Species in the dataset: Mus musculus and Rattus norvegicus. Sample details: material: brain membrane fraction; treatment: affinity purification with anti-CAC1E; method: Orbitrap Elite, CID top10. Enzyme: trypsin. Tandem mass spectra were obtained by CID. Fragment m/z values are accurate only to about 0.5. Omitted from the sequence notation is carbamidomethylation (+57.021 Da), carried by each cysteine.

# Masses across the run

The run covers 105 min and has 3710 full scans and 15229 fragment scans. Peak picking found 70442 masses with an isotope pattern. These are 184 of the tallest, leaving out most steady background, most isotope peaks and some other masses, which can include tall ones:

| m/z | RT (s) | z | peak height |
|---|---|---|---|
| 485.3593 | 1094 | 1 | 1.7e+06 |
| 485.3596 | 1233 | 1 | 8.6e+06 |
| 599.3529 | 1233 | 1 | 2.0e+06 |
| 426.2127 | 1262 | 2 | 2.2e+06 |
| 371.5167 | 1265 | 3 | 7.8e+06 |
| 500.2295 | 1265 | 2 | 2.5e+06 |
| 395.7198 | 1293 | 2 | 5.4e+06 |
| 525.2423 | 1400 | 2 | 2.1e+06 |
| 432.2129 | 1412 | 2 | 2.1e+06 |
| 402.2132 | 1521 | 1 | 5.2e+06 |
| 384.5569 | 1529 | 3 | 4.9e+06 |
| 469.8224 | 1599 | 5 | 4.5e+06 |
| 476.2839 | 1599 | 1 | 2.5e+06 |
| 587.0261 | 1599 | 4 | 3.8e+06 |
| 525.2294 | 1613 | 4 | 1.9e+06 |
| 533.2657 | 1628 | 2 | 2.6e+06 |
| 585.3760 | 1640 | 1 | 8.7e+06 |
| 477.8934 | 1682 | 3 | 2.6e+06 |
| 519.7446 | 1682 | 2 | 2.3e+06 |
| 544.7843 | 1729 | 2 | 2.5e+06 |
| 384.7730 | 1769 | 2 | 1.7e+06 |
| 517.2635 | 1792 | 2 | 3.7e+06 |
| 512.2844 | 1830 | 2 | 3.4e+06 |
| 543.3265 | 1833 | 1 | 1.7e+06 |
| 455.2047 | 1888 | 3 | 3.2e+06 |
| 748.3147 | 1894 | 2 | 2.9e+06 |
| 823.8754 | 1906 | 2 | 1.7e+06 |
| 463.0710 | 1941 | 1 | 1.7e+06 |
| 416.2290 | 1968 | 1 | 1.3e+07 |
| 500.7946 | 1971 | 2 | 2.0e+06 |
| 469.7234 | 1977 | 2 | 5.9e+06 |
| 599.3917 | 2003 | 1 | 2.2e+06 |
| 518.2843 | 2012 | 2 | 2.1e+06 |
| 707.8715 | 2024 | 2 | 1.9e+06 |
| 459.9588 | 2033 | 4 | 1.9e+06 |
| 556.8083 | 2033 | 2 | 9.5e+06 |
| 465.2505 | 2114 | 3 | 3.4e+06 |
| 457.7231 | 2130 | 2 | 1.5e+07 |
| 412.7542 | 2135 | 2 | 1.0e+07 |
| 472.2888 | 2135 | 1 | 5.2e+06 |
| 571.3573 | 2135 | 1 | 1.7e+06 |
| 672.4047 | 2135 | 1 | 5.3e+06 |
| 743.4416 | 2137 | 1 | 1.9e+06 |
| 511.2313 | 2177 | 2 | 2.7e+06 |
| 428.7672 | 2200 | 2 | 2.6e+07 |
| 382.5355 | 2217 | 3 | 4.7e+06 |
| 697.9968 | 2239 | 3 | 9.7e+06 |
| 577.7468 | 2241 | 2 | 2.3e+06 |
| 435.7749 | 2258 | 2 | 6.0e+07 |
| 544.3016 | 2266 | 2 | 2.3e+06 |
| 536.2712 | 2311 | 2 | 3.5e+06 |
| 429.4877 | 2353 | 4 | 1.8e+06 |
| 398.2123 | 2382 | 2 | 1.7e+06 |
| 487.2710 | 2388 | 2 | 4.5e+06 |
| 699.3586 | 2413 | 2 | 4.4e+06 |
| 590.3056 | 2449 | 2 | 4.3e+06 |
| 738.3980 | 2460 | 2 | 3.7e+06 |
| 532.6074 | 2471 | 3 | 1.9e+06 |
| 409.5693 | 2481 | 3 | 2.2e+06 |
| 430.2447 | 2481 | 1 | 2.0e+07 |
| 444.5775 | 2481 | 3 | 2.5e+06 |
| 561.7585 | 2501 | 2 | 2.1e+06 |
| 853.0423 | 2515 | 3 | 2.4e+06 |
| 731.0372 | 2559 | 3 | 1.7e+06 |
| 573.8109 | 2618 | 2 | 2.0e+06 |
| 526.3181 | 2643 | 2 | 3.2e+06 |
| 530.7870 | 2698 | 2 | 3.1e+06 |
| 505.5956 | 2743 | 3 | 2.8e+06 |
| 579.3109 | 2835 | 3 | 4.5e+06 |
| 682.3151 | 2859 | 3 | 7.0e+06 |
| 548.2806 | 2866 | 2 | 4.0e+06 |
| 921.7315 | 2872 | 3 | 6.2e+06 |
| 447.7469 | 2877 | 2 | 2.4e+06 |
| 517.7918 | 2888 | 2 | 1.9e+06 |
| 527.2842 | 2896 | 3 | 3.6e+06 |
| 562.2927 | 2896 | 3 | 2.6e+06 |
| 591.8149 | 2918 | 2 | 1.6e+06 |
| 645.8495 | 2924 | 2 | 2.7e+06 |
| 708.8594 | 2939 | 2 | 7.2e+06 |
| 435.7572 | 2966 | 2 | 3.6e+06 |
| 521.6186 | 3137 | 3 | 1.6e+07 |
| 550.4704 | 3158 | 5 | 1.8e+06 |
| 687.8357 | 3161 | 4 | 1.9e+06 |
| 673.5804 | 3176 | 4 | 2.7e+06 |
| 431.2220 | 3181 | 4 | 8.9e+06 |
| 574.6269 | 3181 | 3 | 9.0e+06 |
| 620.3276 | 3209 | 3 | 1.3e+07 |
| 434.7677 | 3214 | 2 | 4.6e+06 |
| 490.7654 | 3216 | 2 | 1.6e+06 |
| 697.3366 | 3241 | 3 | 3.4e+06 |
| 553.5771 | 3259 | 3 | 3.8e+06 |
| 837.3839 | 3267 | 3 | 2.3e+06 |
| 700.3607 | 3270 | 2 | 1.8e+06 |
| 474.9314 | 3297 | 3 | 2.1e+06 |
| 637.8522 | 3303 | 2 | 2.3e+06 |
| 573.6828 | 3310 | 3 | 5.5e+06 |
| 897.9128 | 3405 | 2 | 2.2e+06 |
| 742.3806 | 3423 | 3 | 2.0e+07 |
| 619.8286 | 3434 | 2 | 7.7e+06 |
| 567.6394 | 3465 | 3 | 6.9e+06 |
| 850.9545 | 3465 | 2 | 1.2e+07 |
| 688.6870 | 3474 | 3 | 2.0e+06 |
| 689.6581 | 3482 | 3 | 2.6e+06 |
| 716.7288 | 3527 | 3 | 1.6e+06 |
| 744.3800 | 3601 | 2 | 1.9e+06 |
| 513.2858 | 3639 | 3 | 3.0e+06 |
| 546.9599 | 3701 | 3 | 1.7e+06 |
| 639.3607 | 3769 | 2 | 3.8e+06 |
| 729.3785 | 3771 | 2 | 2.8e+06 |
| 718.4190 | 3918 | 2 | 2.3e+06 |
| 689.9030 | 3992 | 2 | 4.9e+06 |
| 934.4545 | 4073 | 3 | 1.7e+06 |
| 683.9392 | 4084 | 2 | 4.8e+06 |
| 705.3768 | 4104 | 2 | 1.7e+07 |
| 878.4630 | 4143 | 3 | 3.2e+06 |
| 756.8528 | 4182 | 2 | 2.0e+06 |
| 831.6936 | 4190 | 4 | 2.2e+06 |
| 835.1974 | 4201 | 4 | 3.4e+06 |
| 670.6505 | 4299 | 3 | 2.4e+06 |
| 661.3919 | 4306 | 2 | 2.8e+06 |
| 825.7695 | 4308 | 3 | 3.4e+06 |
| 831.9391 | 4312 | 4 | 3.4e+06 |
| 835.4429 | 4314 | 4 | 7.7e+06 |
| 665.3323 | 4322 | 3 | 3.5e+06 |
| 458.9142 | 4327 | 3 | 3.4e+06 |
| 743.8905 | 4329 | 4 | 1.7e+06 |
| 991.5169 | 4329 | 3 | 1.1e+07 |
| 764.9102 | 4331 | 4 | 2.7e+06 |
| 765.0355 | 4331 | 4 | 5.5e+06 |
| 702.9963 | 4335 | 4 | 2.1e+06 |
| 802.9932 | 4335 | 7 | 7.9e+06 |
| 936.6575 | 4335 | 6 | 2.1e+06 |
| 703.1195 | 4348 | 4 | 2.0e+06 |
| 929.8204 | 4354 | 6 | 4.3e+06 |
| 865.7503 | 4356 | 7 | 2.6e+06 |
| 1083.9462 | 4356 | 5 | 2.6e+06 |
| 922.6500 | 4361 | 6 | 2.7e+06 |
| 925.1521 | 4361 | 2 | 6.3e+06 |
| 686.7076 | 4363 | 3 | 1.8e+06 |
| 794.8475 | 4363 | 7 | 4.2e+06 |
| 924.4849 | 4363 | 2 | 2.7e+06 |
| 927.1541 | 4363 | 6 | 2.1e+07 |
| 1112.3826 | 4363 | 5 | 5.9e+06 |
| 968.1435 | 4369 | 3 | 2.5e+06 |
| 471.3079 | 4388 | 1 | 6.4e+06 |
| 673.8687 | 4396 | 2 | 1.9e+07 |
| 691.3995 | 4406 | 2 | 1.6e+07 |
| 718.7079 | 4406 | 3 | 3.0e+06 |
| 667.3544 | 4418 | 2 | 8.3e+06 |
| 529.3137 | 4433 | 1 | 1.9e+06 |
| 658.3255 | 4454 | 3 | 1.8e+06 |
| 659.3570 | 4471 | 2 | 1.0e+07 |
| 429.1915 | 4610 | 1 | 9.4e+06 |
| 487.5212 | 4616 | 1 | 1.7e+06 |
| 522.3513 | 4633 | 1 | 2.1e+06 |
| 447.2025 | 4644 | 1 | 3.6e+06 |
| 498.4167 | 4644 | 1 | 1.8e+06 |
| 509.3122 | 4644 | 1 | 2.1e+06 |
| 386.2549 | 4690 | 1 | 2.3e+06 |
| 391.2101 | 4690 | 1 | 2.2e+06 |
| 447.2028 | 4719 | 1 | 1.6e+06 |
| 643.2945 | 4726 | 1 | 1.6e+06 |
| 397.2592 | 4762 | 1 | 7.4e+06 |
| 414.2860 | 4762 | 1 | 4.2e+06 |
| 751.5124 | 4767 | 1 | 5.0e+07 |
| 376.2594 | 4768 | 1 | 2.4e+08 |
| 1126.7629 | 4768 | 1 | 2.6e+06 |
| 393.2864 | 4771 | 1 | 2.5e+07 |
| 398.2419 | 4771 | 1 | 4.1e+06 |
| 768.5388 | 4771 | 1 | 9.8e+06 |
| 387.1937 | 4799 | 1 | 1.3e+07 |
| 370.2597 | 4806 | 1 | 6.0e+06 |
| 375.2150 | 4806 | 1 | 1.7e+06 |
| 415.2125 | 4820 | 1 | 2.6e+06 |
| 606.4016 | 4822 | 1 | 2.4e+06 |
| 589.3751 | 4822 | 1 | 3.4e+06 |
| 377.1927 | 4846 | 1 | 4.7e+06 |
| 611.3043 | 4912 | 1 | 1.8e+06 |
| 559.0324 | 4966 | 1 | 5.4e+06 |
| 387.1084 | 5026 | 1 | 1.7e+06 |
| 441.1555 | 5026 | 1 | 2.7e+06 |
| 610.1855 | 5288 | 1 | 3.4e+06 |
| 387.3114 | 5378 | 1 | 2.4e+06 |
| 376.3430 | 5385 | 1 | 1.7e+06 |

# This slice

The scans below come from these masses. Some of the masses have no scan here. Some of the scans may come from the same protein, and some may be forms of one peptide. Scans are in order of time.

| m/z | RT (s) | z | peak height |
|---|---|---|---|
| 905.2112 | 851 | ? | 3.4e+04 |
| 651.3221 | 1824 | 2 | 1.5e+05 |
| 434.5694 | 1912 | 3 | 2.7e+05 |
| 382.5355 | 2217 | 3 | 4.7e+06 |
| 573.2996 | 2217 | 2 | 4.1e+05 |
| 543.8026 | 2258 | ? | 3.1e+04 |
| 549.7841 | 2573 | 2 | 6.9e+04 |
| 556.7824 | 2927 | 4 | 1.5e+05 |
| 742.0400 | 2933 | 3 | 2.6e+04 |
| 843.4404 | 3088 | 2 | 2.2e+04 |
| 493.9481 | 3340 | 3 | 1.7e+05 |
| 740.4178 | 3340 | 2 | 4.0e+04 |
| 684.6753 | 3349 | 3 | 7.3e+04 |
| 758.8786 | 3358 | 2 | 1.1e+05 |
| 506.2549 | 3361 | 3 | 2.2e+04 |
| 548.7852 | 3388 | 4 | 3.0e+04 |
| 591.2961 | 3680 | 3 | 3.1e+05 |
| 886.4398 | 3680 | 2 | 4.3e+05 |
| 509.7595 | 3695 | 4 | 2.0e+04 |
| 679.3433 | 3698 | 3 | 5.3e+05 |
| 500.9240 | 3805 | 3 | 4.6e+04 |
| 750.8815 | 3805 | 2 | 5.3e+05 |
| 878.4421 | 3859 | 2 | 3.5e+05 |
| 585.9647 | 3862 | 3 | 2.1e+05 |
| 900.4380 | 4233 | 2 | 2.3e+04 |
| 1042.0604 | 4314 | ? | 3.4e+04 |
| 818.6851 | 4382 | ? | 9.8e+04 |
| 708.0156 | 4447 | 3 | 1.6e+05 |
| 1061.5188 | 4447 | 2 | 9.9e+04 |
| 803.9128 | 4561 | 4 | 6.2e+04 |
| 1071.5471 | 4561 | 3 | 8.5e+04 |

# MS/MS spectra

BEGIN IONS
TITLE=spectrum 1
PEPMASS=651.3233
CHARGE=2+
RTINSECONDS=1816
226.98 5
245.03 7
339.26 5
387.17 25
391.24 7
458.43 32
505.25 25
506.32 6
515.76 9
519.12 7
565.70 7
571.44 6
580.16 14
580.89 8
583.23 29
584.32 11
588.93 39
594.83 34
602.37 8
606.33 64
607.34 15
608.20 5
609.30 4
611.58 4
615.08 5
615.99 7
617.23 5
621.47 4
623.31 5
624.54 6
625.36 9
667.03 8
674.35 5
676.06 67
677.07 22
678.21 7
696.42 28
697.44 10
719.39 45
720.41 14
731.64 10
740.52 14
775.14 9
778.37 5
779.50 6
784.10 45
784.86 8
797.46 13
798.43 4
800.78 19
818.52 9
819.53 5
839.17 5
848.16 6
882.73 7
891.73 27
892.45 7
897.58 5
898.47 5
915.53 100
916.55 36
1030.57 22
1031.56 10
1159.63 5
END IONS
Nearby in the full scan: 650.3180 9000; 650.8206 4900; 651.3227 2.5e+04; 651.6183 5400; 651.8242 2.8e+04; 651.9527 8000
Peak annotations: y3 +SER 391.24; y4 +N 505.25; y5 +T 606.33; y6 +L 719.39; y7 +V 818.52; y8 +P 915.53; y8^2 458.43; y9 +D 1030.57; y9^2 515.76; y10 +E 1159.63; y11^2 +A 615.99; b4 387.17; b6 +PV 583.23; b7 +L 696.42; b8 +T 797.46; y8-18 897.58; y8-17 898.47; b8-18 779.50; y4+i 506.32; b6+i 584.32; y5+i 607.34; b7+i 697.44; y6+i 720.41; b8+i 798.43; y7+i 819.53; y8+i 916.55; y9+i 1031.56
Match: AAEDPVLTNSER - 0.99
From: Voltage-dependent R-type calcium channel subunit alpha-1E (Cacna1e, Q61290, Mus musculus)

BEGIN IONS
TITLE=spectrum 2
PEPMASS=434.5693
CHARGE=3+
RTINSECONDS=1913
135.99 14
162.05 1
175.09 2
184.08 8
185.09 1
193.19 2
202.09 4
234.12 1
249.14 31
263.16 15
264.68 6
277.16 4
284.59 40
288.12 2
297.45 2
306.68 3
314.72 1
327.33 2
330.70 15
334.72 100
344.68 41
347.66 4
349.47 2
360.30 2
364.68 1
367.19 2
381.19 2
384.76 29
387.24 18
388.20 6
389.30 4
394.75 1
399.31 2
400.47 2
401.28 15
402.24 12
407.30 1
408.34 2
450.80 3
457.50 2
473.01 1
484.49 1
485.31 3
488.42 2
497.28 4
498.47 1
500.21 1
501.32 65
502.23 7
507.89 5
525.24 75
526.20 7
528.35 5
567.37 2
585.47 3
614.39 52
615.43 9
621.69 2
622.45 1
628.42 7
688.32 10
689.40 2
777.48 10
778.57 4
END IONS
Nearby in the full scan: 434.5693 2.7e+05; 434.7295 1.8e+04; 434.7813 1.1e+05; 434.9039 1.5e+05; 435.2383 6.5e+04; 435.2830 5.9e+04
Peak annotations: y3 +NLR 402.24; y4 +V 501.32; y5 +I 614.39; y6 +Y 777.48; b4 525.24; b4^2 263.16; b5 +Y 688.32; b5^2 344.68; b6^2 +I 401.28; b7^2 +V 450.80; b8^2 +N 507.89; a4 497.28; Y immonium 135.99; y4+i 502.23; b4+i 526.20; y5+i 615.43; b5+i 689.40; y6+i 778.57
Match: RACHYIVNLR - 0.99
From: Voltage-dependent R-type calcium channel subunit alpha-1E (Cacna1e, Q61290, Mus musculus)

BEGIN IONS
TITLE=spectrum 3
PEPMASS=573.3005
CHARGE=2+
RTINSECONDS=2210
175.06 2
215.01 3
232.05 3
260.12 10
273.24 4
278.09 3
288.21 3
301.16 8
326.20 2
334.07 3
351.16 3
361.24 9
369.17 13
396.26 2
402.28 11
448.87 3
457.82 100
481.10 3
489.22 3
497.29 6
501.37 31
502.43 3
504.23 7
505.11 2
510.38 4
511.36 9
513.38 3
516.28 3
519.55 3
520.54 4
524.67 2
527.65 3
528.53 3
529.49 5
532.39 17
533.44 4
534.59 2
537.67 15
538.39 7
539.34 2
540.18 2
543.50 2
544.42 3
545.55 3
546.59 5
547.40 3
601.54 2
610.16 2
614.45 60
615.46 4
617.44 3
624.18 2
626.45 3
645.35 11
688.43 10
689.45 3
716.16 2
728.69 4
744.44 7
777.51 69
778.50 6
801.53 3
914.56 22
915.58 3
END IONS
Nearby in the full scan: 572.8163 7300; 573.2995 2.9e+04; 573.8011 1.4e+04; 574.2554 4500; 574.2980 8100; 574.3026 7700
Compared with scan 2, this peptide measures about 156.10 Da lighter. Recurring here: that scan's y3, y4, y5 and y6. Shifted by that mass: scan 2's b4 to 369.17 (b3 here), b5 to 532.39 (b4 here).
Peak annotations: y2 +LR 288.21; y3 +N 402.28; y4 +V 501.37; y5 +I 614.45; y6 +Y 777.51; y7 +H 914.56; y7^2 457.82; y8^2 +C 537.67; b2 +AC 232.05; b3 +H 369.17; b4 +Y 532.39; b5 +I 645.35; b6 +V 744.44; b3-18 351.16; a4 504.23; y4+i 502.43; b4+i 533.44; y5+i 615.46; y6+i 778.50; y7+i 915.58
Match: ACHYIVNLR - 0.99
From: Voltage-dependent R-type calcium channel subunit alpha-1E (Cacna1e, Q61290, Mus musculus)

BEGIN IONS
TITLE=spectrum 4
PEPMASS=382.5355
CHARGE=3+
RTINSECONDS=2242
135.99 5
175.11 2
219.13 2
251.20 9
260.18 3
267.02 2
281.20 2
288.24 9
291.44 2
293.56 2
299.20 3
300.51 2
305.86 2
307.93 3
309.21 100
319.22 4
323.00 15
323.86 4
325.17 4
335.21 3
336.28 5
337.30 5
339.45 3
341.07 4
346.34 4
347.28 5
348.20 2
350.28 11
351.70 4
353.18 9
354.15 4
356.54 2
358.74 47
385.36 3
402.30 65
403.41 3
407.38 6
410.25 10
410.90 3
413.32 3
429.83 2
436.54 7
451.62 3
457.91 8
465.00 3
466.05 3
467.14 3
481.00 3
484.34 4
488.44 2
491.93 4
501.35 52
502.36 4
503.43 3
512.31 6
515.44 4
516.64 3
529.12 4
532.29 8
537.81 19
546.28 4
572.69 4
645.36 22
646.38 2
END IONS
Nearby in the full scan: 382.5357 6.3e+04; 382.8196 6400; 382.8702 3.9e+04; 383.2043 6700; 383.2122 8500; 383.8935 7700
Same neutral mass as scan 3, in a different charge state. Recurring here: scan 3's b4, b5, y2, y3, y4, y7^2 and y8^2.
Peak annotations: y1 +R 175.11; y2 +L 288.24; y3 +N 402.30; y4 +V 501.35; y4^2 251.20; y7^2 +HYI 457.91; y8^2 +C 537.81; b4 532.29; b5 +I 645.36; b5^2 323.00; y3+i 403.41; y4+i 502.36; b5+i 646.38
Match: ACHYIVNLR - 0.99
From: Voltage-dependent R-type calcium channel subunit alpha-1E (Cacna1e, Q61290, Mus musculus)

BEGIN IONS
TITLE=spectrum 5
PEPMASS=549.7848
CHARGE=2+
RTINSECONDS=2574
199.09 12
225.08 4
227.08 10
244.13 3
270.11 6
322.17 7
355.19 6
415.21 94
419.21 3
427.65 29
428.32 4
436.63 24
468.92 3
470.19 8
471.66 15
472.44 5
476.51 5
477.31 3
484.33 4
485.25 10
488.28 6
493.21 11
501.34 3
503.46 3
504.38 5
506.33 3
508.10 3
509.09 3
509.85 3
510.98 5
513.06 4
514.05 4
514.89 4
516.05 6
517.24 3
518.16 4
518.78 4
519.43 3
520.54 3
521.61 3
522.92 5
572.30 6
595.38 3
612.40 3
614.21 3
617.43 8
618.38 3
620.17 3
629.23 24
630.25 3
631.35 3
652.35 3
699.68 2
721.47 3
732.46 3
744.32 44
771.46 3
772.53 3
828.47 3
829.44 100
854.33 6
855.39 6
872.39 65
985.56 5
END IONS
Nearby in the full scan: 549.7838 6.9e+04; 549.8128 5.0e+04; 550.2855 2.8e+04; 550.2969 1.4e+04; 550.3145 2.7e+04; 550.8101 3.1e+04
Peak annotations: y2 +FR 322.17; y3 +Y 485.25; y4 +S 572.30; y5 +G 629.23; y6 +D 744.32; y7 +Q 872.39; y7^2 436.63; y8^2 +L 493.21; b2 +IL 227.08; b3 +Q 355.19; b4 +D 470.19; b6 +GS 614.21; y7-18 854.33; y7-18^2 427.65; a2 199.09; y5+i 630.25
Match: ILQDGSYFR - 0.99
From: Voltage-dependent R-type calcium channel subunit alpha-1E (Cacna1e, Q61290, Mus musculus)

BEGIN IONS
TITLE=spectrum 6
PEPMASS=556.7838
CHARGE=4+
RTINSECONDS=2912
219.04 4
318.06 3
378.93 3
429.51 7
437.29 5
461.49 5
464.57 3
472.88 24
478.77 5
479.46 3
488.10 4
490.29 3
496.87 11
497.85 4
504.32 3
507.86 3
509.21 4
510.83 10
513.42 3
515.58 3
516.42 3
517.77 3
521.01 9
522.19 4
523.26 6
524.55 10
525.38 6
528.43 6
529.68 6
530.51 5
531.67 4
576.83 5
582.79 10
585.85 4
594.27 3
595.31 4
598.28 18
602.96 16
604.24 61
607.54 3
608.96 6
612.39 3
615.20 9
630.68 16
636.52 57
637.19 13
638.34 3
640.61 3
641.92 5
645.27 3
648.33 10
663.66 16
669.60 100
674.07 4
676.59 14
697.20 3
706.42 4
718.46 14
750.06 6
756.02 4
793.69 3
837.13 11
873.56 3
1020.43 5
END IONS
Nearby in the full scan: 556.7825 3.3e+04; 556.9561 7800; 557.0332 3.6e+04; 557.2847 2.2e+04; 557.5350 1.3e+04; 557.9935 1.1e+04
Peak annotations: y8^2 472.88; y10^2 +IF 602.96; y11^2 +F 676.59; y12^2 +M(+15.99) 750.06; y14^2 +SS 837.13; y15^3 +H 604.24; y16^3 +P 636.52; y17^3 +V 669.60; y18^3 +M(+15.99) 718.46; b2 +AM(+15.99) 219.04; b3 +V 318.06; b9 1020.43; b9^2 510.83
Match: AM(+15.99)VPHSSM(+15.99)FIFSTTNPIRR - 0.99
From: Voltage-dependent R-type calcium channel subunit alpha-1E (Cacna1e, Q61290, Mus musculus)

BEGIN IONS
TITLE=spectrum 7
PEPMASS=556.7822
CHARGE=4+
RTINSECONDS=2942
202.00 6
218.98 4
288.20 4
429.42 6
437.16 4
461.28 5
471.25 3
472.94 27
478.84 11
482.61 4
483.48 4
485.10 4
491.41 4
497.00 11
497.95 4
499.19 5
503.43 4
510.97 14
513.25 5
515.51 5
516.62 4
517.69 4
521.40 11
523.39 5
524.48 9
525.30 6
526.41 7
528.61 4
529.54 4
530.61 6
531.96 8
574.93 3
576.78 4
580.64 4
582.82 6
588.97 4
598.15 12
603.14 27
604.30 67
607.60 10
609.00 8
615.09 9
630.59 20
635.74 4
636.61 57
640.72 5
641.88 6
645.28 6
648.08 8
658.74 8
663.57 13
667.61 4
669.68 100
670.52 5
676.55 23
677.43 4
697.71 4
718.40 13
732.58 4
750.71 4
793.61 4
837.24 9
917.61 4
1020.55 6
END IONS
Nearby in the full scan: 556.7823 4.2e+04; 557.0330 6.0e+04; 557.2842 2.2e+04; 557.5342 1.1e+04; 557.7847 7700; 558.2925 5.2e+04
The same precursor as scan 6 and at about the same time. Shared peaks include that scan's y8^2, y10^2, y11^2, y14^2, y15^3, y16^3, y17^3 and y18^3.
Peak annotations: y8^2 472.94; y10^2 +IF 603.14; y11^2 +F 676.55; y13^2 +SM(+15.99) 793.61; y14^2 +S 837.24; y15^3 +H 604.30; y16^3 +P 636.61; y17^3 +V 669.68; y18^3 +M(+15.99) 718.40; b2 +AM(+15.99) 218.98; b9 1020.55; b9^2 510.97
Match: AM(+15.99)VPHSSM(+15.99)FIFSTTNPIRR - 0.99
From: Voltage-dependent R-type calcium channel subunit alpha-1E (Cacna1e, Q61290, Mus musculus)

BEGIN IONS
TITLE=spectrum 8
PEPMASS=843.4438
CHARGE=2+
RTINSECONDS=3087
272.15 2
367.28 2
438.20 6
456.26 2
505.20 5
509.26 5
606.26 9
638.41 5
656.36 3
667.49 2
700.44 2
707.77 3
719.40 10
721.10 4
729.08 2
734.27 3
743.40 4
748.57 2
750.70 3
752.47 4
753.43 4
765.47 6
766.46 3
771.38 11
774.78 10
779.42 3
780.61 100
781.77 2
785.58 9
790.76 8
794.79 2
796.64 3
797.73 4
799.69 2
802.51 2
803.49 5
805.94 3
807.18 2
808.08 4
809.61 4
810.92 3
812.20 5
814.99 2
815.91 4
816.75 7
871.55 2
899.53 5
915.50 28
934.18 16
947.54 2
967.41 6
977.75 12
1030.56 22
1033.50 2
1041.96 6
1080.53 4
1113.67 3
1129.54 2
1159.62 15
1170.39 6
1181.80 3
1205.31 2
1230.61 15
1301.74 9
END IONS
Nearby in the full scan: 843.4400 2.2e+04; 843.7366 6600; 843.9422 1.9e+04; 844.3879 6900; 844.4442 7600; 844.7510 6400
Compared with scan 1, the neutral mass is about 384.24 Da heavier. Recurring here: that scan's y4, y5, y6, y8, y9 and y10. Moved by the same mass: scan 1's b4 to 771.38 (b8 here), b6 to 967.41 (b10 here), b7 to 1080.53 (b11 here), b8 to 1181.80 (b12 here).
Peak annotations: y4 505.20; y5 +T 606.26; y6 +L 719.40; y8 +PV 915.50; y9 +D 1030.56; y10 +E 1159.62; y11 +A 1230.61; y12 +A 1301.74; b3 +SIA 272.15; b5 +LA 456.26; b7 +AE 656.36; b8 +D 771.38; b10 +PV 967.41; b11 +L 1080.53; b12 +T 1181.80; b4-18 367.28; b5-18 438.20; b6-18 509.26; b7-18 638.41
Match: SIALAAEDPVLTNSER - 0.99
From: Voltage-dependent R-type calcium channel subunit alpha-1E (Cacna1e, Q61290, Mus musculus)

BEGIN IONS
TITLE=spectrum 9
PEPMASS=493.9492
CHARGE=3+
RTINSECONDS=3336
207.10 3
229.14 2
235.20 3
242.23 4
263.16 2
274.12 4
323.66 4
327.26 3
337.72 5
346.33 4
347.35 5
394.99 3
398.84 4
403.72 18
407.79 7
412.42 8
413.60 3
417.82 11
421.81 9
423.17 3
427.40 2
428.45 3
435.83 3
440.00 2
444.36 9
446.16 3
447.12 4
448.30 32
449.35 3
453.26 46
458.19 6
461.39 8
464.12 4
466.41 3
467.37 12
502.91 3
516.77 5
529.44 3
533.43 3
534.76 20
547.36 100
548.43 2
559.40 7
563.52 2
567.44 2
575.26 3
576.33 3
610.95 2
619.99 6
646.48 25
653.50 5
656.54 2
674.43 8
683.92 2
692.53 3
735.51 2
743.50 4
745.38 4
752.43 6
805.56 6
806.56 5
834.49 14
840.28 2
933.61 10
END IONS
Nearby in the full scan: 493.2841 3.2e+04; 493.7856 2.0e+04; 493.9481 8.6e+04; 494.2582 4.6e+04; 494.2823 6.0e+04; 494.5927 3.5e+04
Peak annotations: y3 +SLK 347.35; y4 +T 448.30; y5 +V 547.36; y6 +V 646.48; y7^2 +C 403.72; y8^2 +D 461.39; y9^2 +F 534.76; y11^2 +AV 619.99; y12^2 +K 683.92; b4 412.42; b5 +F 559.40; b6 +D 674.43; b6^2 337.72; b7 +C 834.49; b7^2 417.82; b8 +V 933.61; b8^2 467.37; b10^2 +VT 567.44; y5-18 529.44; b4+i 413.60; y4+i 449.35; y5+i 548.43
Match: LKAVFDCVVTSLK - 0.99
From: Voltage-dependent R-type calcium channel subunit alpha-1E (Cacna1e, Q61290, Mus musculus)

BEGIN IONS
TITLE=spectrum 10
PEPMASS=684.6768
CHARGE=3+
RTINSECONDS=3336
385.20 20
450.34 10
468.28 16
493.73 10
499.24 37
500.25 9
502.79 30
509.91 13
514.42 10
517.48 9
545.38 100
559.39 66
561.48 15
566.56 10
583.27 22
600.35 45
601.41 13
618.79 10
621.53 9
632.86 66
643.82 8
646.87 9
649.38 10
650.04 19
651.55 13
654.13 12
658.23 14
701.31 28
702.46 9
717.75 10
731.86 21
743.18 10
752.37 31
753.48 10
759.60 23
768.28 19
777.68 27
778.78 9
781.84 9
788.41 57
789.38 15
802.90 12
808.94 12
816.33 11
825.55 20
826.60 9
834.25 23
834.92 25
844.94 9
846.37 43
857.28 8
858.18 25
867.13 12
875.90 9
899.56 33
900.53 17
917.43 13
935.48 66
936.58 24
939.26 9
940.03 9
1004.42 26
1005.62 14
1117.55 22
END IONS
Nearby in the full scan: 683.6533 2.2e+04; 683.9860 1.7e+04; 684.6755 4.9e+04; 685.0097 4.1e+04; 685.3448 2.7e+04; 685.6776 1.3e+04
Peak annotations: y3 +PIR 385.20; y4 +N 499.24; y5 +T 600.35; y6 +T 701.31; y7 +S 788.41; y8 +F 935.48; y8^2 468.28; y15^2 875.90; b8 857.28; b9 +F 1004.42; b9^2 502.79; b10 +I 1117.55; b10^2 559.39; b11^2 +F 632.86; y5-17 583.27; y8-18 917.43; b15-18^2 825.55; y4+i 500.25; y5+i 601.41; y6+i 702.46; y7+i 789.38; y8+i 936.58; b9+i 1005.62
Match: AMVPHSSM(+15.99)FIFSTTNPIR - 0.60 / AM(+15.99)VPHSSMFIFSTTNPIR - 0.35
The site of the modification is ambiguous.
From: Voltage-dependent R-type calcium channel subunit alpha-1E (Cacna1e, Q61290, Mus musculus)

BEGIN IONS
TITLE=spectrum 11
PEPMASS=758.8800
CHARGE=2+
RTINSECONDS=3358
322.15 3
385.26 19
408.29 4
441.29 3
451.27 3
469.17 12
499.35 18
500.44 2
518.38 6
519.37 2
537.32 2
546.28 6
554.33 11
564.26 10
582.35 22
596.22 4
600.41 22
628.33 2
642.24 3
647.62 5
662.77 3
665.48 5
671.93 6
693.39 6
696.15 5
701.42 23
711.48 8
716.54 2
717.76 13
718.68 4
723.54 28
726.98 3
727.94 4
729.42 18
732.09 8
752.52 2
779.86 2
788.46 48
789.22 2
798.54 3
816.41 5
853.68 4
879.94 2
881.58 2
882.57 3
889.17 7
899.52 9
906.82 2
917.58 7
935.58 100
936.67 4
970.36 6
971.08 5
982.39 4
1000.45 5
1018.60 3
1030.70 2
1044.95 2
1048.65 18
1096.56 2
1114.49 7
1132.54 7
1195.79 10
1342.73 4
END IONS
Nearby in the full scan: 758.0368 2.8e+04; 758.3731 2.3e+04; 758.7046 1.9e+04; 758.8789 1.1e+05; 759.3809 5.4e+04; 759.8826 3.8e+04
Peak annotations: y3 +PIR 385.26; y4 +N 499.35; y5 +T 600.41; y6 +T 701.42; y7 +S 788.46; y8 +F 935.58; y9 +I 1048.65; y10 +F 1195.79; y11^2 +M(+15.99) 671.93; b3 +SSM(+15.99) 322.15; b4 +F 469.17; b5 +I 582.35; b6 +F 729.42; b7 +S 816.41; b9 +TT 1018.60; b10 +N 1132.54; y9-18 1030.70; b4-18 451.27; b5-18 564.26; b8-18 899.52; b9-18 1000.45; b10-18 1114.49; a4 441.29; a5 554.33; y4+i 500.44; y8+i 936.67
Match: SSM(+15.99)FIFSTTNPIR - 0.99
From: Voltage-dependent R-type calcium channel subunit alpha-1E (Cacna1e, Q61290, Mus musculus)

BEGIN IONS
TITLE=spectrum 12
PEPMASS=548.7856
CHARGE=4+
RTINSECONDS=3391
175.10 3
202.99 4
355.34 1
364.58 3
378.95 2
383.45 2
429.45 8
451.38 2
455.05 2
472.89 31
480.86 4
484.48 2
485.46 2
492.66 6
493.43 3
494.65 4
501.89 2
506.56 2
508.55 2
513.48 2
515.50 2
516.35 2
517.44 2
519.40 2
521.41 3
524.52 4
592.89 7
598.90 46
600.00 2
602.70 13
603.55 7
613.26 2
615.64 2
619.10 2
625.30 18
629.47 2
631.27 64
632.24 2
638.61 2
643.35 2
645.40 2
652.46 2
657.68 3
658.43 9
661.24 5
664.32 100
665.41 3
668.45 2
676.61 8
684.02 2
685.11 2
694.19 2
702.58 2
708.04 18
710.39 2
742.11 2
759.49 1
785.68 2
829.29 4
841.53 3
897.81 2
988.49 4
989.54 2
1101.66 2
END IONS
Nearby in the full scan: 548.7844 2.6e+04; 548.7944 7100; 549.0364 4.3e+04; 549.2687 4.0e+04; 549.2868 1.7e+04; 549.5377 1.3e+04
Compared with scan 7, the neutral mass is about 31.99 Da lighter. The peaks in common include that scan's y8^2, y10^2 and y11^2. Moved by the same mass, divided by the ion's charge: that scan's b9 to 988.49, b9^2 to 494.65, y18^3 to 708.04.
Peak annotations: y7^2 429.45; y8^2 +S 472.89; y10^2 +IF 602.70; y11^2 +F 676.61; y12^2 +M 742.11; y15^3 +HSS 598.90; y16^3 +P 631.27; y17^3 +V 664.32; y18^3 +M 708.04; b2 +AM 202.99; b8 841.53; b9 +F 988.49; b9^2 494.65; b10 +I 1101.66; y17-18^3 or y17-17^3 658.43; b9+i 989.54
Match: AMVPHSSMFIFSTTNPIRR - 0.99
From: Voltage-dependent R-type calcium channel subunit alpha-1E (Cacna1e, Q61290, Mus musculus)

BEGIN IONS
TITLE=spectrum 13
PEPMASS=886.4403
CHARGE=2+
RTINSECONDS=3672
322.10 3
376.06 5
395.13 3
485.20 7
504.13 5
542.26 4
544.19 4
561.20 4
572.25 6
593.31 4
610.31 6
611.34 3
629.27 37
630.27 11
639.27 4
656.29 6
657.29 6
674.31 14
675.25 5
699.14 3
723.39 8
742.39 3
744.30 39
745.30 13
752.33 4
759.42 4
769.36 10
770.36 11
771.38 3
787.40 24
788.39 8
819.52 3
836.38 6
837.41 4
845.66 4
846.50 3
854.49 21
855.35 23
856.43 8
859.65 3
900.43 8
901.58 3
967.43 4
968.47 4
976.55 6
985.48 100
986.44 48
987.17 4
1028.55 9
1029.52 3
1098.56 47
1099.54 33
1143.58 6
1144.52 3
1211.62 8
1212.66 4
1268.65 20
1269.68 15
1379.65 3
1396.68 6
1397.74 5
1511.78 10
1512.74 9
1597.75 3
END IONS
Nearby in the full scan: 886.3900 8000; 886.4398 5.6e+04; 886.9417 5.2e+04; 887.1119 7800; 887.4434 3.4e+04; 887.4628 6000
Compared with scan 5, the neutral mass is about 673.31 Da heavier. The peaks in common include that scan's y2, y3, y4, y5 and y6. Shifted by that mass: that scan's b2 to 900.43 (b8 here), b3 to 1028.55 (b9 here), b4 to 1143.58 (b10 here).
Peak annotations: y2 +FR 322.10; y3 +Y 485.20; y4 +S 572.25; y5 +G 629.27; y6 +D 744.30; y8 +LQ 985.48; y9 +I 1098.56; y10 +L 1211.62; y11 +G 1268.65; y12 +Q 1396.68; y13 +D 1511.78; b3 +M(+15.99)ID 376.06; b4 +Q 504.13; b5 +G 561.20; b6 +L 674.31; b7 +I 787.40; b8 +L 900.43; b9 +Q 1028.55; b10 +D 1143.58; b14 1597.75; y7-17 855.35; y8-18 967.43; y12-17 1379.65; b5-17 544.19; b6-18 656.29; b7-18 769.36; b7-17 770.36; a7 759.42; y5+i 630.27; b6+i 675.25; y6+i 745.30; b7-17+i 771.38; b7+i 788.39; y7-17+i 856.43; b8+i 901.58; y8+i 986.44; b9+i 1029.52; y9+i 1099.54; b10+i 1144.52; y10+i 1212.66; y11+i 1269.68; y12+i 1397.74; y13+i 1512.74
Match: M(+15.99)IDQGLILQDGSYFR - 0.99
From: Voltage-dependent R-type calcium channel subunit alpha-1E (Cacna1e, Q61290, Mus musculus)

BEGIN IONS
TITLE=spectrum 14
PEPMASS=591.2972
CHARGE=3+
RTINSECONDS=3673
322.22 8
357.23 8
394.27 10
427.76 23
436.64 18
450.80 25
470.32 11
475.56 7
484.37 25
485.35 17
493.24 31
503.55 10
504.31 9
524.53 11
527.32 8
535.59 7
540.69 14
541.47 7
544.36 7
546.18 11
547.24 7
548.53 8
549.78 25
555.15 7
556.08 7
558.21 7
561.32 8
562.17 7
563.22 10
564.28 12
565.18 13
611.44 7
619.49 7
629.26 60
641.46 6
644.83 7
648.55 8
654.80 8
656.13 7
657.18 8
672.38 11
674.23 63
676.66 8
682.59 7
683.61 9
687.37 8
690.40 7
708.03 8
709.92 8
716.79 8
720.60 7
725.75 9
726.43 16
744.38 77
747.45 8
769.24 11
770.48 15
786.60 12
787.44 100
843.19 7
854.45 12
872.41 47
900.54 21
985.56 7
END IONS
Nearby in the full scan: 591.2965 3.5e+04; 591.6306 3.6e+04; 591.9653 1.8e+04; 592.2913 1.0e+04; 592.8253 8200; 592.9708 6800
The same neutral mass as scan 13, at another charge and at about the same time. Shared peaks include that scan's b5, b6, b7, b8, y2, y5, y6 and y8.
Peak annotations: y2 +FR 322.22; y5 +GSY 629.26; y6 +D 744.38; y7 +Q 872.41; y7^2 436.64; y8 +L 985.56; y8^2 493.24; y9^2 +I 549.78; b5 561.32; b6 +L 674.23; b7 +I 787.44; b7^2 394.27; b8 +L 900.54; b8^2 450.80; y7-18 854.45; y7-18^2 427.76; y13-18^2 747.45
Match: M(+15.99)IDQGLILQDGSYFR - 0.99
From: Voltage-dependent R-type calcium channel subunit alpha-1E (Cacna1e, Q61290, Mus musculus)

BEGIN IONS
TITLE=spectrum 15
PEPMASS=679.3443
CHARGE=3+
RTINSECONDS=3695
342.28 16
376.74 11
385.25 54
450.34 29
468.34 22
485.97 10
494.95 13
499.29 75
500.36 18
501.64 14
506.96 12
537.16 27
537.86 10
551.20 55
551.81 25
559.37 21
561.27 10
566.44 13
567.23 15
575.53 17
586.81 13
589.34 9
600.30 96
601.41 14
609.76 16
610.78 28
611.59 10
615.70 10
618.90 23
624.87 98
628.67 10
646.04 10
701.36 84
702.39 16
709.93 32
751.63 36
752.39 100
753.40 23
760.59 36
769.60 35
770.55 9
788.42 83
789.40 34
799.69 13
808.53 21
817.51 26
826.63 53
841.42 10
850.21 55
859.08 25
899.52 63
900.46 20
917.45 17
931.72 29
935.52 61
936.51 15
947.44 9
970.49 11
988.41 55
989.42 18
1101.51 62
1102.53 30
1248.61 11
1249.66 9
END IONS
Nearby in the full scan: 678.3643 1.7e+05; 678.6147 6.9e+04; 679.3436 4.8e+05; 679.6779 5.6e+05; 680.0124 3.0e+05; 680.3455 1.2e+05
Compared with scan 12, this peptide measures about 156.10 Da lighter. The peaks in common include scan 12's b8, b9, b9^2 and b10.
Peak annotations: y3 +PIR 385.25; y4 +N 499.29; y5 +T 600.30; y6 +T 701.36; y7 +S 788.42; y8 +F 935.52; y8^2 468.34; b8 841.42; b9 +F 988.41; b9^2 494.95; b10 +I 1101.51; b10^2 551.20; b11 +F 1248.61; b11^2 624.87; b14^2 +STT 769.60; b15^2 +N 826.63; b17^2 +PI 931.72; y15-18^2 859.08; b13-18^2 709.93; b14-18^2 760.59; b15-18^2 817.51; y16^2 or y8-18 917.45; y4+i 500.36; y5+i 601.41; y6+i 702.39; y7+i 789.40; y8+i 936.51; b9+i 989.42; b10+i 1102.53; b11+i 1249.66
Match: AMVPHSSMFIFSTTNPIR - 0.99
From: Voltage-dependent R-type calcium channel subunit alpha-1E (Cacna1e, Q61290, Mus musculus)

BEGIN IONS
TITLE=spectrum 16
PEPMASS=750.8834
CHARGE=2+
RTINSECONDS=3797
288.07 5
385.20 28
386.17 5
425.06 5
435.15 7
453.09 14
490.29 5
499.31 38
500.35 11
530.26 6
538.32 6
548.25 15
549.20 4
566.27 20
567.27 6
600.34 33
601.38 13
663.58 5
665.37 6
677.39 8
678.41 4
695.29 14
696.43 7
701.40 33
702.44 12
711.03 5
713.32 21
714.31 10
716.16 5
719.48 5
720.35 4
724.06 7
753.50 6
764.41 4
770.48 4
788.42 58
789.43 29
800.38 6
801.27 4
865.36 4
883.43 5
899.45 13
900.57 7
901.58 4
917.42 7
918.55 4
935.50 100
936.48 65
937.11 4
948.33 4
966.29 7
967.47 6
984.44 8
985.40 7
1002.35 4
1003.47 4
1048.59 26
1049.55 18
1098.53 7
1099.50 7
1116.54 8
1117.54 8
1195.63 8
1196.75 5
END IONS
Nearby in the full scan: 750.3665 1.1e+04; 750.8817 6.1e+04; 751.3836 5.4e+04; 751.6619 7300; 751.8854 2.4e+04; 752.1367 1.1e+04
Against scan 11, the neutral mass is about 15.99 Da lighter. Shared peaks include that scan's y3, y4, y5, y6, y7, y8 and y9. Moved by the same mass: that scan's b4 to 453.09, b5 to 566.27, b6 to 713.32, b7 to 800.38, b9 to 1002.35.
Peak annotations: y3 +PIR 385.20; y4 +N 499.31; y5 +T 600.34; y6 +T 701.40; y7 +S 788.42; y8 +F 935.50; y9 +I 1048.59; b4 453.09; b5 +I 566.27; b6 +F 713.32; b7 +S 800.38; b9 +TT 1002.35; b10 +N 1116.54; y7-18 770.48; y8-18 917.42; b4-18 435.15; b5-18 548.25; b6-18 695.29; b8-18 883.43; b9-18 984.44; b10-18 1098.53; b10-17 1099.50; a5 538.32; y3+i 386.17; y4+i 500.35; b5+i 567.27; y5+i 601.38; b6-18+i 696.43; y6+i 702.44; b6+i 714.31; y7+i 789.43; y8+i 936.48; y9+i 1049.55
Match: SSMFIFSTTNPIR - 0.99
From: Voltage-dependent R-type calcium channel subunit alpha-1E (Cacna1e, Q61290, Mus musculus)

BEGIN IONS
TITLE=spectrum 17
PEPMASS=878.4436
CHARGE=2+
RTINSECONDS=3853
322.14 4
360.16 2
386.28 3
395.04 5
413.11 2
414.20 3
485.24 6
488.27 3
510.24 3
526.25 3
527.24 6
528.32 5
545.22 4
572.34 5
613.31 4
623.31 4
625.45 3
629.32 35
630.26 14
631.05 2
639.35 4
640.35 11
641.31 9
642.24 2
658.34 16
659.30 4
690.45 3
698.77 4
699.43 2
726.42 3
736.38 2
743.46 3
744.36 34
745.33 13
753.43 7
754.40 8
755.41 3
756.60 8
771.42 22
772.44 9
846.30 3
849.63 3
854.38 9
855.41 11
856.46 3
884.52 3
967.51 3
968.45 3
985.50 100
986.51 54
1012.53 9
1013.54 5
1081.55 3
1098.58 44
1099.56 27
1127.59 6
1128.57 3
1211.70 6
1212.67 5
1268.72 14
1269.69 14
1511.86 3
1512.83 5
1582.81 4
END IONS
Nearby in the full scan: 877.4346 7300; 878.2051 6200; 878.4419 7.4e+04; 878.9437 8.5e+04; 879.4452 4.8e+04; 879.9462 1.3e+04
Against scan 13, the neutral mass is about 15.99 Da lighter. The peaks in common include scan 13's y4, y5, y6, y8, y9, y10, y11 and y13. Moved by the same mass: that scan's b3 to 360.16, b4 to 488.27, b5 to 545.22, b6 to 658.34, b7 to 771.42.
Peak annotations: y2 +FR 322.14; y3 +Y 485.24; y4 +S 572.34; y5 +G 629.32; y6 +D 744.36; y8 +LQ 985.50; y9 +I 1098.58; y10 +L 1211.70; y11 +G 1268.72; y13 +DQ 1511.86; y13^2 756.60; b3 +MID 360.16; b4 +Q 488.27; b5 +G 545.22; b6 +L 658.34; b7 +I 771.42; b8 +L 884.52; b9 +Q 1012.53; b10 +D 1127.59; y6-18 726.42; y7-18 854.38; y7-17 855.41; y8-18 967.51; y8-17 968.45; y9-17 1081.55; b5-18 527.24; b6-18 640.35; b7-18 753.43; b7-17 754.40; a7 743.46; y5+i 630.26; b6+i 659.30; y6+i 745.33; b7-17+i 755.41; b7+i 772.44; y7-17+i 856.46; y8+i 986.51; b9+i 1013.54; y9+i 1099.56; b10+i 1128.57; y10+i 1212.67
Match: MIDQGLILQDGSYFR - 0.99
From: Voltage-dependent R-type calcium channel subunit alpha-1E (Cacna1e, Q61290, Mus musculus)

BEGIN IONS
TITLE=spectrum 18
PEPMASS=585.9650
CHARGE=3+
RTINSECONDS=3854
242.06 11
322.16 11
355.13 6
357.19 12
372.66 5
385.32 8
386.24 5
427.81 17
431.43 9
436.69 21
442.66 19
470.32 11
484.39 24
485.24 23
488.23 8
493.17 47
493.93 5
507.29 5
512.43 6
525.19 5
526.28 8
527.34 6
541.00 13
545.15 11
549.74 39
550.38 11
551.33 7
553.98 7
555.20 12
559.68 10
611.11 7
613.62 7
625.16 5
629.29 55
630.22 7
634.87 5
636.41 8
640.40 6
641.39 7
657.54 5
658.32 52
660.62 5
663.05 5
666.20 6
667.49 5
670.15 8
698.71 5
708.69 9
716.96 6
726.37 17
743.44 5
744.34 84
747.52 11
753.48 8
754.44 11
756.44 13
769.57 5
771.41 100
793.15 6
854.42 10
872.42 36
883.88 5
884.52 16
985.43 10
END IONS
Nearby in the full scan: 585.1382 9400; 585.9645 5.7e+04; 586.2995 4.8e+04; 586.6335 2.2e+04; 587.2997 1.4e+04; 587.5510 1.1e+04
Same neutral mass as scan 17, at another charge and at about the same time. Recurring here: scan 17's b7, b8, y2, y3, y5, y6, y8 and y13^2.
Peak annotations: y2 +FR 322.16; y3 +Y 485.24; y5 +GS 629.29; y6 +D 744.34; y6^2 372.66; y7 +Q 872.42; y7^2 436.69; y8 +L 985.43; y8^2 493.17; y9^2 +I 549.74; y11^2 +GL 634.87; y13^2 +DQ 756.44; b4 488.23; b5 +G 545.15; b6 +L 658.32; b7 +I 771.41; b8 +L 884.52; b8^2 442.66; b12^2 636.41; y6-18 726.37; y7-18 854.42; y7-18^2 427.81; y8-18^2 484.39; y9-18^2 541.00; y13-18^2 747.52; b6-18 640.40; y4-17 or b10-18^2 555.20; y5+i 630.22
Match: MIDQGLILQDGSYFR - 0.99
From: Voltage-dependent R-type calcium channel subunit alpha-1E (Cacna1e, Q61290, Mus musculus)

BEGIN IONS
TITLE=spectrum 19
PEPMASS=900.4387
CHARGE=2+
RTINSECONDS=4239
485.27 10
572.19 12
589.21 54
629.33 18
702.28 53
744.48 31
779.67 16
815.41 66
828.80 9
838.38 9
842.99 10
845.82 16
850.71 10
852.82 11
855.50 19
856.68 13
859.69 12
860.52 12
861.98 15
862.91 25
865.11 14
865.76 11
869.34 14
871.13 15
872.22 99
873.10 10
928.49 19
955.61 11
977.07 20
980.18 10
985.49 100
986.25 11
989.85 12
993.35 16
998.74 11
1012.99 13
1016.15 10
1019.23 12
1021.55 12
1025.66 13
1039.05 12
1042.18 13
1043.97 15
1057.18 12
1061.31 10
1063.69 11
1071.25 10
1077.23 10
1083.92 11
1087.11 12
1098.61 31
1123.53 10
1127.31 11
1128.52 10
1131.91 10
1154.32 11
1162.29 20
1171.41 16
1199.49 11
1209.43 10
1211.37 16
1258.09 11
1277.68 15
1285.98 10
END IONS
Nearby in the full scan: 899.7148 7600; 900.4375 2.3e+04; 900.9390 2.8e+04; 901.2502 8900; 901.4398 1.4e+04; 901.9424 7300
Compared with scan 14, the neutral mass is about 27.99 Da heavier. The peaks in common include that scan's y5, y6, y7 and y8. Shifted by that mass: that scan's b5 to 589.21, b6 to 702.28, b7 to 815.41, b8 to 928.49.
Peak annotations: y3 +YFR 485.27; y5 +GS 629.33; y6 +D 744.48; y7 +Q 872.22; y8 +L 985.49; y9 +I 1098.61; b5 589.21; b6 +L 702.28; b7 +I 815.41; b8 +L 928.49; b5-17 572.19; y7+i 873.10
Match: (+27.99)-M(+15.99)IDQGLILQDGSYFR - 0.90
From: Voltage-dependent R-type calcium channel subunit alpha-1E (Cacna1e, Q61290, Mus musculus)

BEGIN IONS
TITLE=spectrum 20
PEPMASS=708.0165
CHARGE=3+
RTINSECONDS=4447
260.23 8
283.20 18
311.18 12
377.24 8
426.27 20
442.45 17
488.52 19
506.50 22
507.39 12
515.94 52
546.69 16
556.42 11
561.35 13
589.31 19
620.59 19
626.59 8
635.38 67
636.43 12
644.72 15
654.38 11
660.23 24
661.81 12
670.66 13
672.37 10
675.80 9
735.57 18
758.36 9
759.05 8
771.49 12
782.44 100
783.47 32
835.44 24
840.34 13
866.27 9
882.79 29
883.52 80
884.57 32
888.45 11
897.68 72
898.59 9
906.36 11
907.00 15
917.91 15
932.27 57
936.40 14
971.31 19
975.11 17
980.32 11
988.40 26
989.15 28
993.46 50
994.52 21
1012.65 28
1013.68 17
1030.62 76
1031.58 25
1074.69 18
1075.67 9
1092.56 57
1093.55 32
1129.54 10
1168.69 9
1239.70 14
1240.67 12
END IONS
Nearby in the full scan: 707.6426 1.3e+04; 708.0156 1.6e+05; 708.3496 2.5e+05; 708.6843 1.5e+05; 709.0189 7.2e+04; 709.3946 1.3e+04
Peak annotations: y2 +IK 260.23; y4 +M(+15.99)V 506.50; y5 +E 635.38; y6 +F 782.44; y7 +T 883.52; y7^2 442.45; y8 +F 1030.62; y8^2 515.94; y9 +V 1129.54; y11^2 +TG 644.72; y15^2 906.36; y16^2 +F 980.32; b2 +YF 311.18; b3 +D 426.27; b4 +Y 589.31; b6 +VF 835.44; b7 +T 936.40; b8 +G 993.46; b9 +V 1092.56; b10 +F 1239.70; b10^2 620.59; b14^2 882.79; b15^2 +V 932.27; y10-18 1168.69; y15-18^2 897.68; b12-18^2 735.57; a2 283.20; y5+i 636.43; y6+i 783.47; y7+i 884.57; b8+i 994.52; y8+i 1031.58; b9+i 1093.55; b10+i 1240.67
Match: YFDYVFTGVFTFEM(+15.99)VIK - 0.99
From: Voltage-dependent R-type calcium channel subunit alpha-1E (Cacna1e, Q61290, Mus musculus) (or a close relative)

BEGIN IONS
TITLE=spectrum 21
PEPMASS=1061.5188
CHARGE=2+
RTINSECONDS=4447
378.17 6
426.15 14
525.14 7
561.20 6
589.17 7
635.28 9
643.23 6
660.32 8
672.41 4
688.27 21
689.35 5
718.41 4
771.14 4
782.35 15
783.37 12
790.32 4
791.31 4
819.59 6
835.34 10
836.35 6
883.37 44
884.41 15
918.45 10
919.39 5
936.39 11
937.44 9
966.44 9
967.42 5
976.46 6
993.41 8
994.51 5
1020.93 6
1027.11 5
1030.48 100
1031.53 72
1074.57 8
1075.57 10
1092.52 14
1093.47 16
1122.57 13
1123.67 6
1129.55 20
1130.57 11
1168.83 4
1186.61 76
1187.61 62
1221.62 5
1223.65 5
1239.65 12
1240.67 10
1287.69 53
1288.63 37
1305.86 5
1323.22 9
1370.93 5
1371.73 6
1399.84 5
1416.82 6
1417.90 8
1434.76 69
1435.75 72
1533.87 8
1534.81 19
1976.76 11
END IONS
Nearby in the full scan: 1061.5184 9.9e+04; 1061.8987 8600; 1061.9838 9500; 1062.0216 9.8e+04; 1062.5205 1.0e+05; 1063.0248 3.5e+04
The same neutral mass as scan 20, in a different charge state and at about the same time. Shared peaks include that scan's b8, b9, b10, y5, y6, y7, y8 and y9.
Peak annotations: y5 635.28; y6 +F 782.35; y7 +T 883.37; y8 +F 1030.48; y9 +V 1129.55; y10 +G 1186.61; y11 +T 1287.69; y12 +F 1434.76; y13 +V 1533.87; b3 +YFD 426.15; b4 +Y 589.17; b5 +V 688.27; b6 +F 835.34; b7 +T 936.39; b8 +G 993.41; b9 +V 1092.52; b10 +F 1239.65; y12-18 1416.82; b7-18 918.45; b8-17 976.46; b9-18 1074.57; b10-18 1221.62; a4 561.20; a5 660.32; b5+i 689.35; b6+i 836.35; y7+i 884.41; b7+i 937.44; b8+i 994.51; y8+i 1031.53; y9+i 1130.57; y10+i 1187.61; b10+i 1240.67; y11+i 1288.63; y12+i 1435.75
Match: YFDYVFTGVFTFEM(+15.99)VIK - 0.99
From: Voltage-dependent R-type calcium channel subunit alpha-1E (Cacna1e, Q61290, Mus musculus) (or a close relative)

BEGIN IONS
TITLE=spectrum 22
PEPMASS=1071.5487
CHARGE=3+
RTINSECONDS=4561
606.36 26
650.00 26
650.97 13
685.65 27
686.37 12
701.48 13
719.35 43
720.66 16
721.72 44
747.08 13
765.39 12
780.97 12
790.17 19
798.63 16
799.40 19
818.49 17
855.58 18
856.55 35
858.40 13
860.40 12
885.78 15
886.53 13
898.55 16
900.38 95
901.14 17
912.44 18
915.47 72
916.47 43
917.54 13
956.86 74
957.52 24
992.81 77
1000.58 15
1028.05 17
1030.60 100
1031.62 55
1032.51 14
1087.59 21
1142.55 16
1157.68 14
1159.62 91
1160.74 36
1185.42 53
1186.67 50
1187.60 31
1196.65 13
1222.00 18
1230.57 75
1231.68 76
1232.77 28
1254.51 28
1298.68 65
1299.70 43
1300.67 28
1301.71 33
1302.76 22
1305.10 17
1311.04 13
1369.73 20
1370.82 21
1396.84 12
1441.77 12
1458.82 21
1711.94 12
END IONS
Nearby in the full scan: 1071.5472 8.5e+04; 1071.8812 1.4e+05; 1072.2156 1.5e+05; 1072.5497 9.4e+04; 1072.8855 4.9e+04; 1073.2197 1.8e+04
Relative to scan 8, this peptide measures about 1526.75 Da heavier. The peaks in common include scan 8's y5, y6, y8, y9, y10, y11 and y12.
Peak annotations: y5 606.36; y6 +L 719.35; y7 +V 818.49; y8 +P 915.47; y9 +D 1030.60; y10 +E 1159.62; y11 +A 1230.57; y12 +A 1301.71; b5 747.08; b6 +I 860.40; b9 +LLV 1185.42; b10 +I 1298.68; b11 +A 1369.73; b16^2 900.38; b17^2 +L 956.86; y6-18 701.48; y8-17 898.55; y10-17 1142.55; b15-18^2 855.58; y8+i 916.47; y9+i 1031.62; y10+i 1160.74; b10+i 1299.70; y12+i 1302.76; b11+i 1370.82
Match: YFEM(+15.99)CILLVIAASSIALAAEDPVLTNSER - 0.99
From: Voltage-dependent R-type calcium channel subunit alpha-1E (Cacna1e, Q61290, Mus musculus)

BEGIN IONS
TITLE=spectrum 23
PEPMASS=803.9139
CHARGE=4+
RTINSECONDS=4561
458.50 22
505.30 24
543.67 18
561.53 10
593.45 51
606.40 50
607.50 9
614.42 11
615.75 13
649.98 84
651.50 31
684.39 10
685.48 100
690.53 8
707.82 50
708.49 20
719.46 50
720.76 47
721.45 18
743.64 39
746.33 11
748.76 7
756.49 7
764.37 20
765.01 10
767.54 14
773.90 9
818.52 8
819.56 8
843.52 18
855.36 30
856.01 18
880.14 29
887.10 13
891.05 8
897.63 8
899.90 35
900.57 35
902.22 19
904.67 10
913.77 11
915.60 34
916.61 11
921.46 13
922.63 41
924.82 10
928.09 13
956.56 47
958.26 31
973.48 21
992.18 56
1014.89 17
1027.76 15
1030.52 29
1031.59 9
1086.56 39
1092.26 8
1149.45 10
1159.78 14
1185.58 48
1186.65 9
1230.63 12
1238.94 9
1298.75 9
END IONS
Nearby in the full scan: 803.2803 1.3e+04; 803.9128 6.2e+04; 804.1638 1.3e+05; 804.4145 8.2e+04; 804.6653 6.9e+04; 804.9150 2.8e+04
The same neutral mass as scan 22, in a different charge state and at about the same time. Recurring here: that scan's b16^2, b17^2, y5, y6, y7, y8, y9 and y11.
Peak annotations: y4 505.30; y5 +T 606.40; y6 +L 719.46; y7 +V 818.52; y8 +P 915.60; y8^2 458.50; y9 +D 1030.52; y11 +AE 1230.63; y12^2 +A 651.50; y14^2 +AL 743.64; y16^2 +SI 843.52; y17^2 +S 887.10; y18^2 +A 922.63; y19^2 +A 958.26; y20^2 +I 1014.89; b7 973.48; b8 +L 1086.56; b9 +V 1185.58; b10 +I 1298.75; b16^2 899.90; b17^2 +L 956.56; b18^2 +A 992.18; b19^2 +A 1027.76; b20^2 +E 1092.26; b16-18^2 891.05; y5+i 607.50; y8+i 916.61; y9+i 1031.59; b9+i 1186.65
Match: YFEM(+15.99)CILLVIAASSIALAAEDPVLTNSER - 0.99
From: Voltage-dependent R-type calcium channel subunit alpha-1E (Cacna1e, Q61290, Mus musculus)

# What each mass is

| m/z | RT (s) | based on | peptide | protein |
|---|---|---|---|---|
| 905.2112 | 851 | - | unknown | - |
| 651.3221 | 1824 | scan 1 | AAEDPVLTNSER | Cacna1e |
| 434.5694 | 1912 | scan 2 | RACHYIVNLR | Cacna1e |
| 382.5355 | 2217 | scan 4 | ACHYIVNLR | Cacna1e |
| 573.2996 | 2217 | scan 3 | ACHYIVNLR | Cacna1e |
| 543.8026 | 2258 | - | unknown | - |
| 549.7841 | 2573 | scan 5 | ILQDGSYFR | Cacna1e |
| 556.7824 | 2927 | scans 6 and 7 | AM(+15.99)VPHSSM(+15.99)FIFSTTNPIRR | Cacna1e |
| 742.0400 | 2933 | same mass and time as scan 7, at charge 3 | AM(+15.99)VPHSSM(+15.99)FIFSTTNPIRR | Cacna1e |
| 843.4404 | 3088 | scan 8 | SIALAAEDPVLTNSER | Cacna1e |
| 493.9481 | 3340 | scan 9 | LKAVFDCVVTSLK | Cacna1e |
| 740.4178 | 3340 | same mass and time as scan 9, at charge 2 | LKAVFDCVVTSLK | Cacna1e |
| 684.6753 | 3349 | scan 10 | AMVPHSSM(+15.99)FIFSTTNPIR (site uncertain) | Cacna1e |
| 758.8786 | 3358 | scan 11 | SSM(+15.99)FIFSTTNPIR | Cacna1e |
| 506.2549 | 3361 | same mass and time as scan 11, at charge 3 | SSM(+15.99)FIFSTTNPIR | Cacna1e |
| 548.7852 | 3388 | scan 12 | AMVPHSSMFIFSTTNPIRR | Cacna1e |
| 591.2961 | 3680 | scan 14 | M(+15.99)IDQGLILQDGSYFR | Cacna1e |
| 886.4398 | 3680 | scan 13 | M(+15.99)IDQGLILQDGSYFR | Cacna1e |
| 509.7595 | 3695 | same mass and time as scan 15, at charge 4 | AMVPHSSMFIFSTTNPIR | Cacna1e |
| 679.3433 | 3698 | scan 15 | AMVPHSSMFIFSTTNPIR | Cacna1e |
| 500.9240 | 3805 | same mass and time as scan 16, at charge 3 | SSMFIFSTTNPIR | Cacna1e |
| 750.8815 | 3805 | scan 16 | SSMFIFSTTNPIR | Cacna1e |
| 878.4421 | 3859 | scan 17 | MIDQGLILQDGSYFR | Cacna1e |
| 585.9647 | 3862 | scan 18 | MIDQGLILQDGSYFR | Cacna1e |
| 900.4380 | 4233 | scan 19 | (+27.99)-M(+15.99)IDQGLILQDGSYFR | Cacna1e |
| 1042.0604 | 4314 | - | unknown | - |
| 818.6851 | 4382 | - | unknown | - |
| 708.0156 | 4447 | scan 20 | YFDYVFTGVFTFEM(+15.99)VIK | Cacna1e (or a close relative) |
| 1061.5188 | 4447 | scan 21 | YFDYVFTGVFTFEM(+15.99)VIK | Cacna1e (or a close relative) |
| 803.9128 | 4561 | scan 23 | YFEM(+15.99)CILLVIAASSIALAAEDPVLTNSER | Cacna1e |
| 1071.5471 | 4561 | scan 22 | YFEM(+15.99)CILLVIAASSIALAAEDPVLTNSER | Cacna1e |

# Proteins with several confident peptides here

- Scans 1, 2, 3, 4, 5, 6, 7, 8, 9, 10, 11, 12, 13, 14, 15, 16, 17, 18, 19, 20, 21, 22 and 23: 12 peptides of Voltage-dependent R-type calcium channel subunit alpha-1E (Cacna1e, Q61290, Mus musculus). These scans cover residues 1129-1185, 1191-1222 and 1278-1290 of its 2272 residues. 1 of the peptides could also come from a close relative.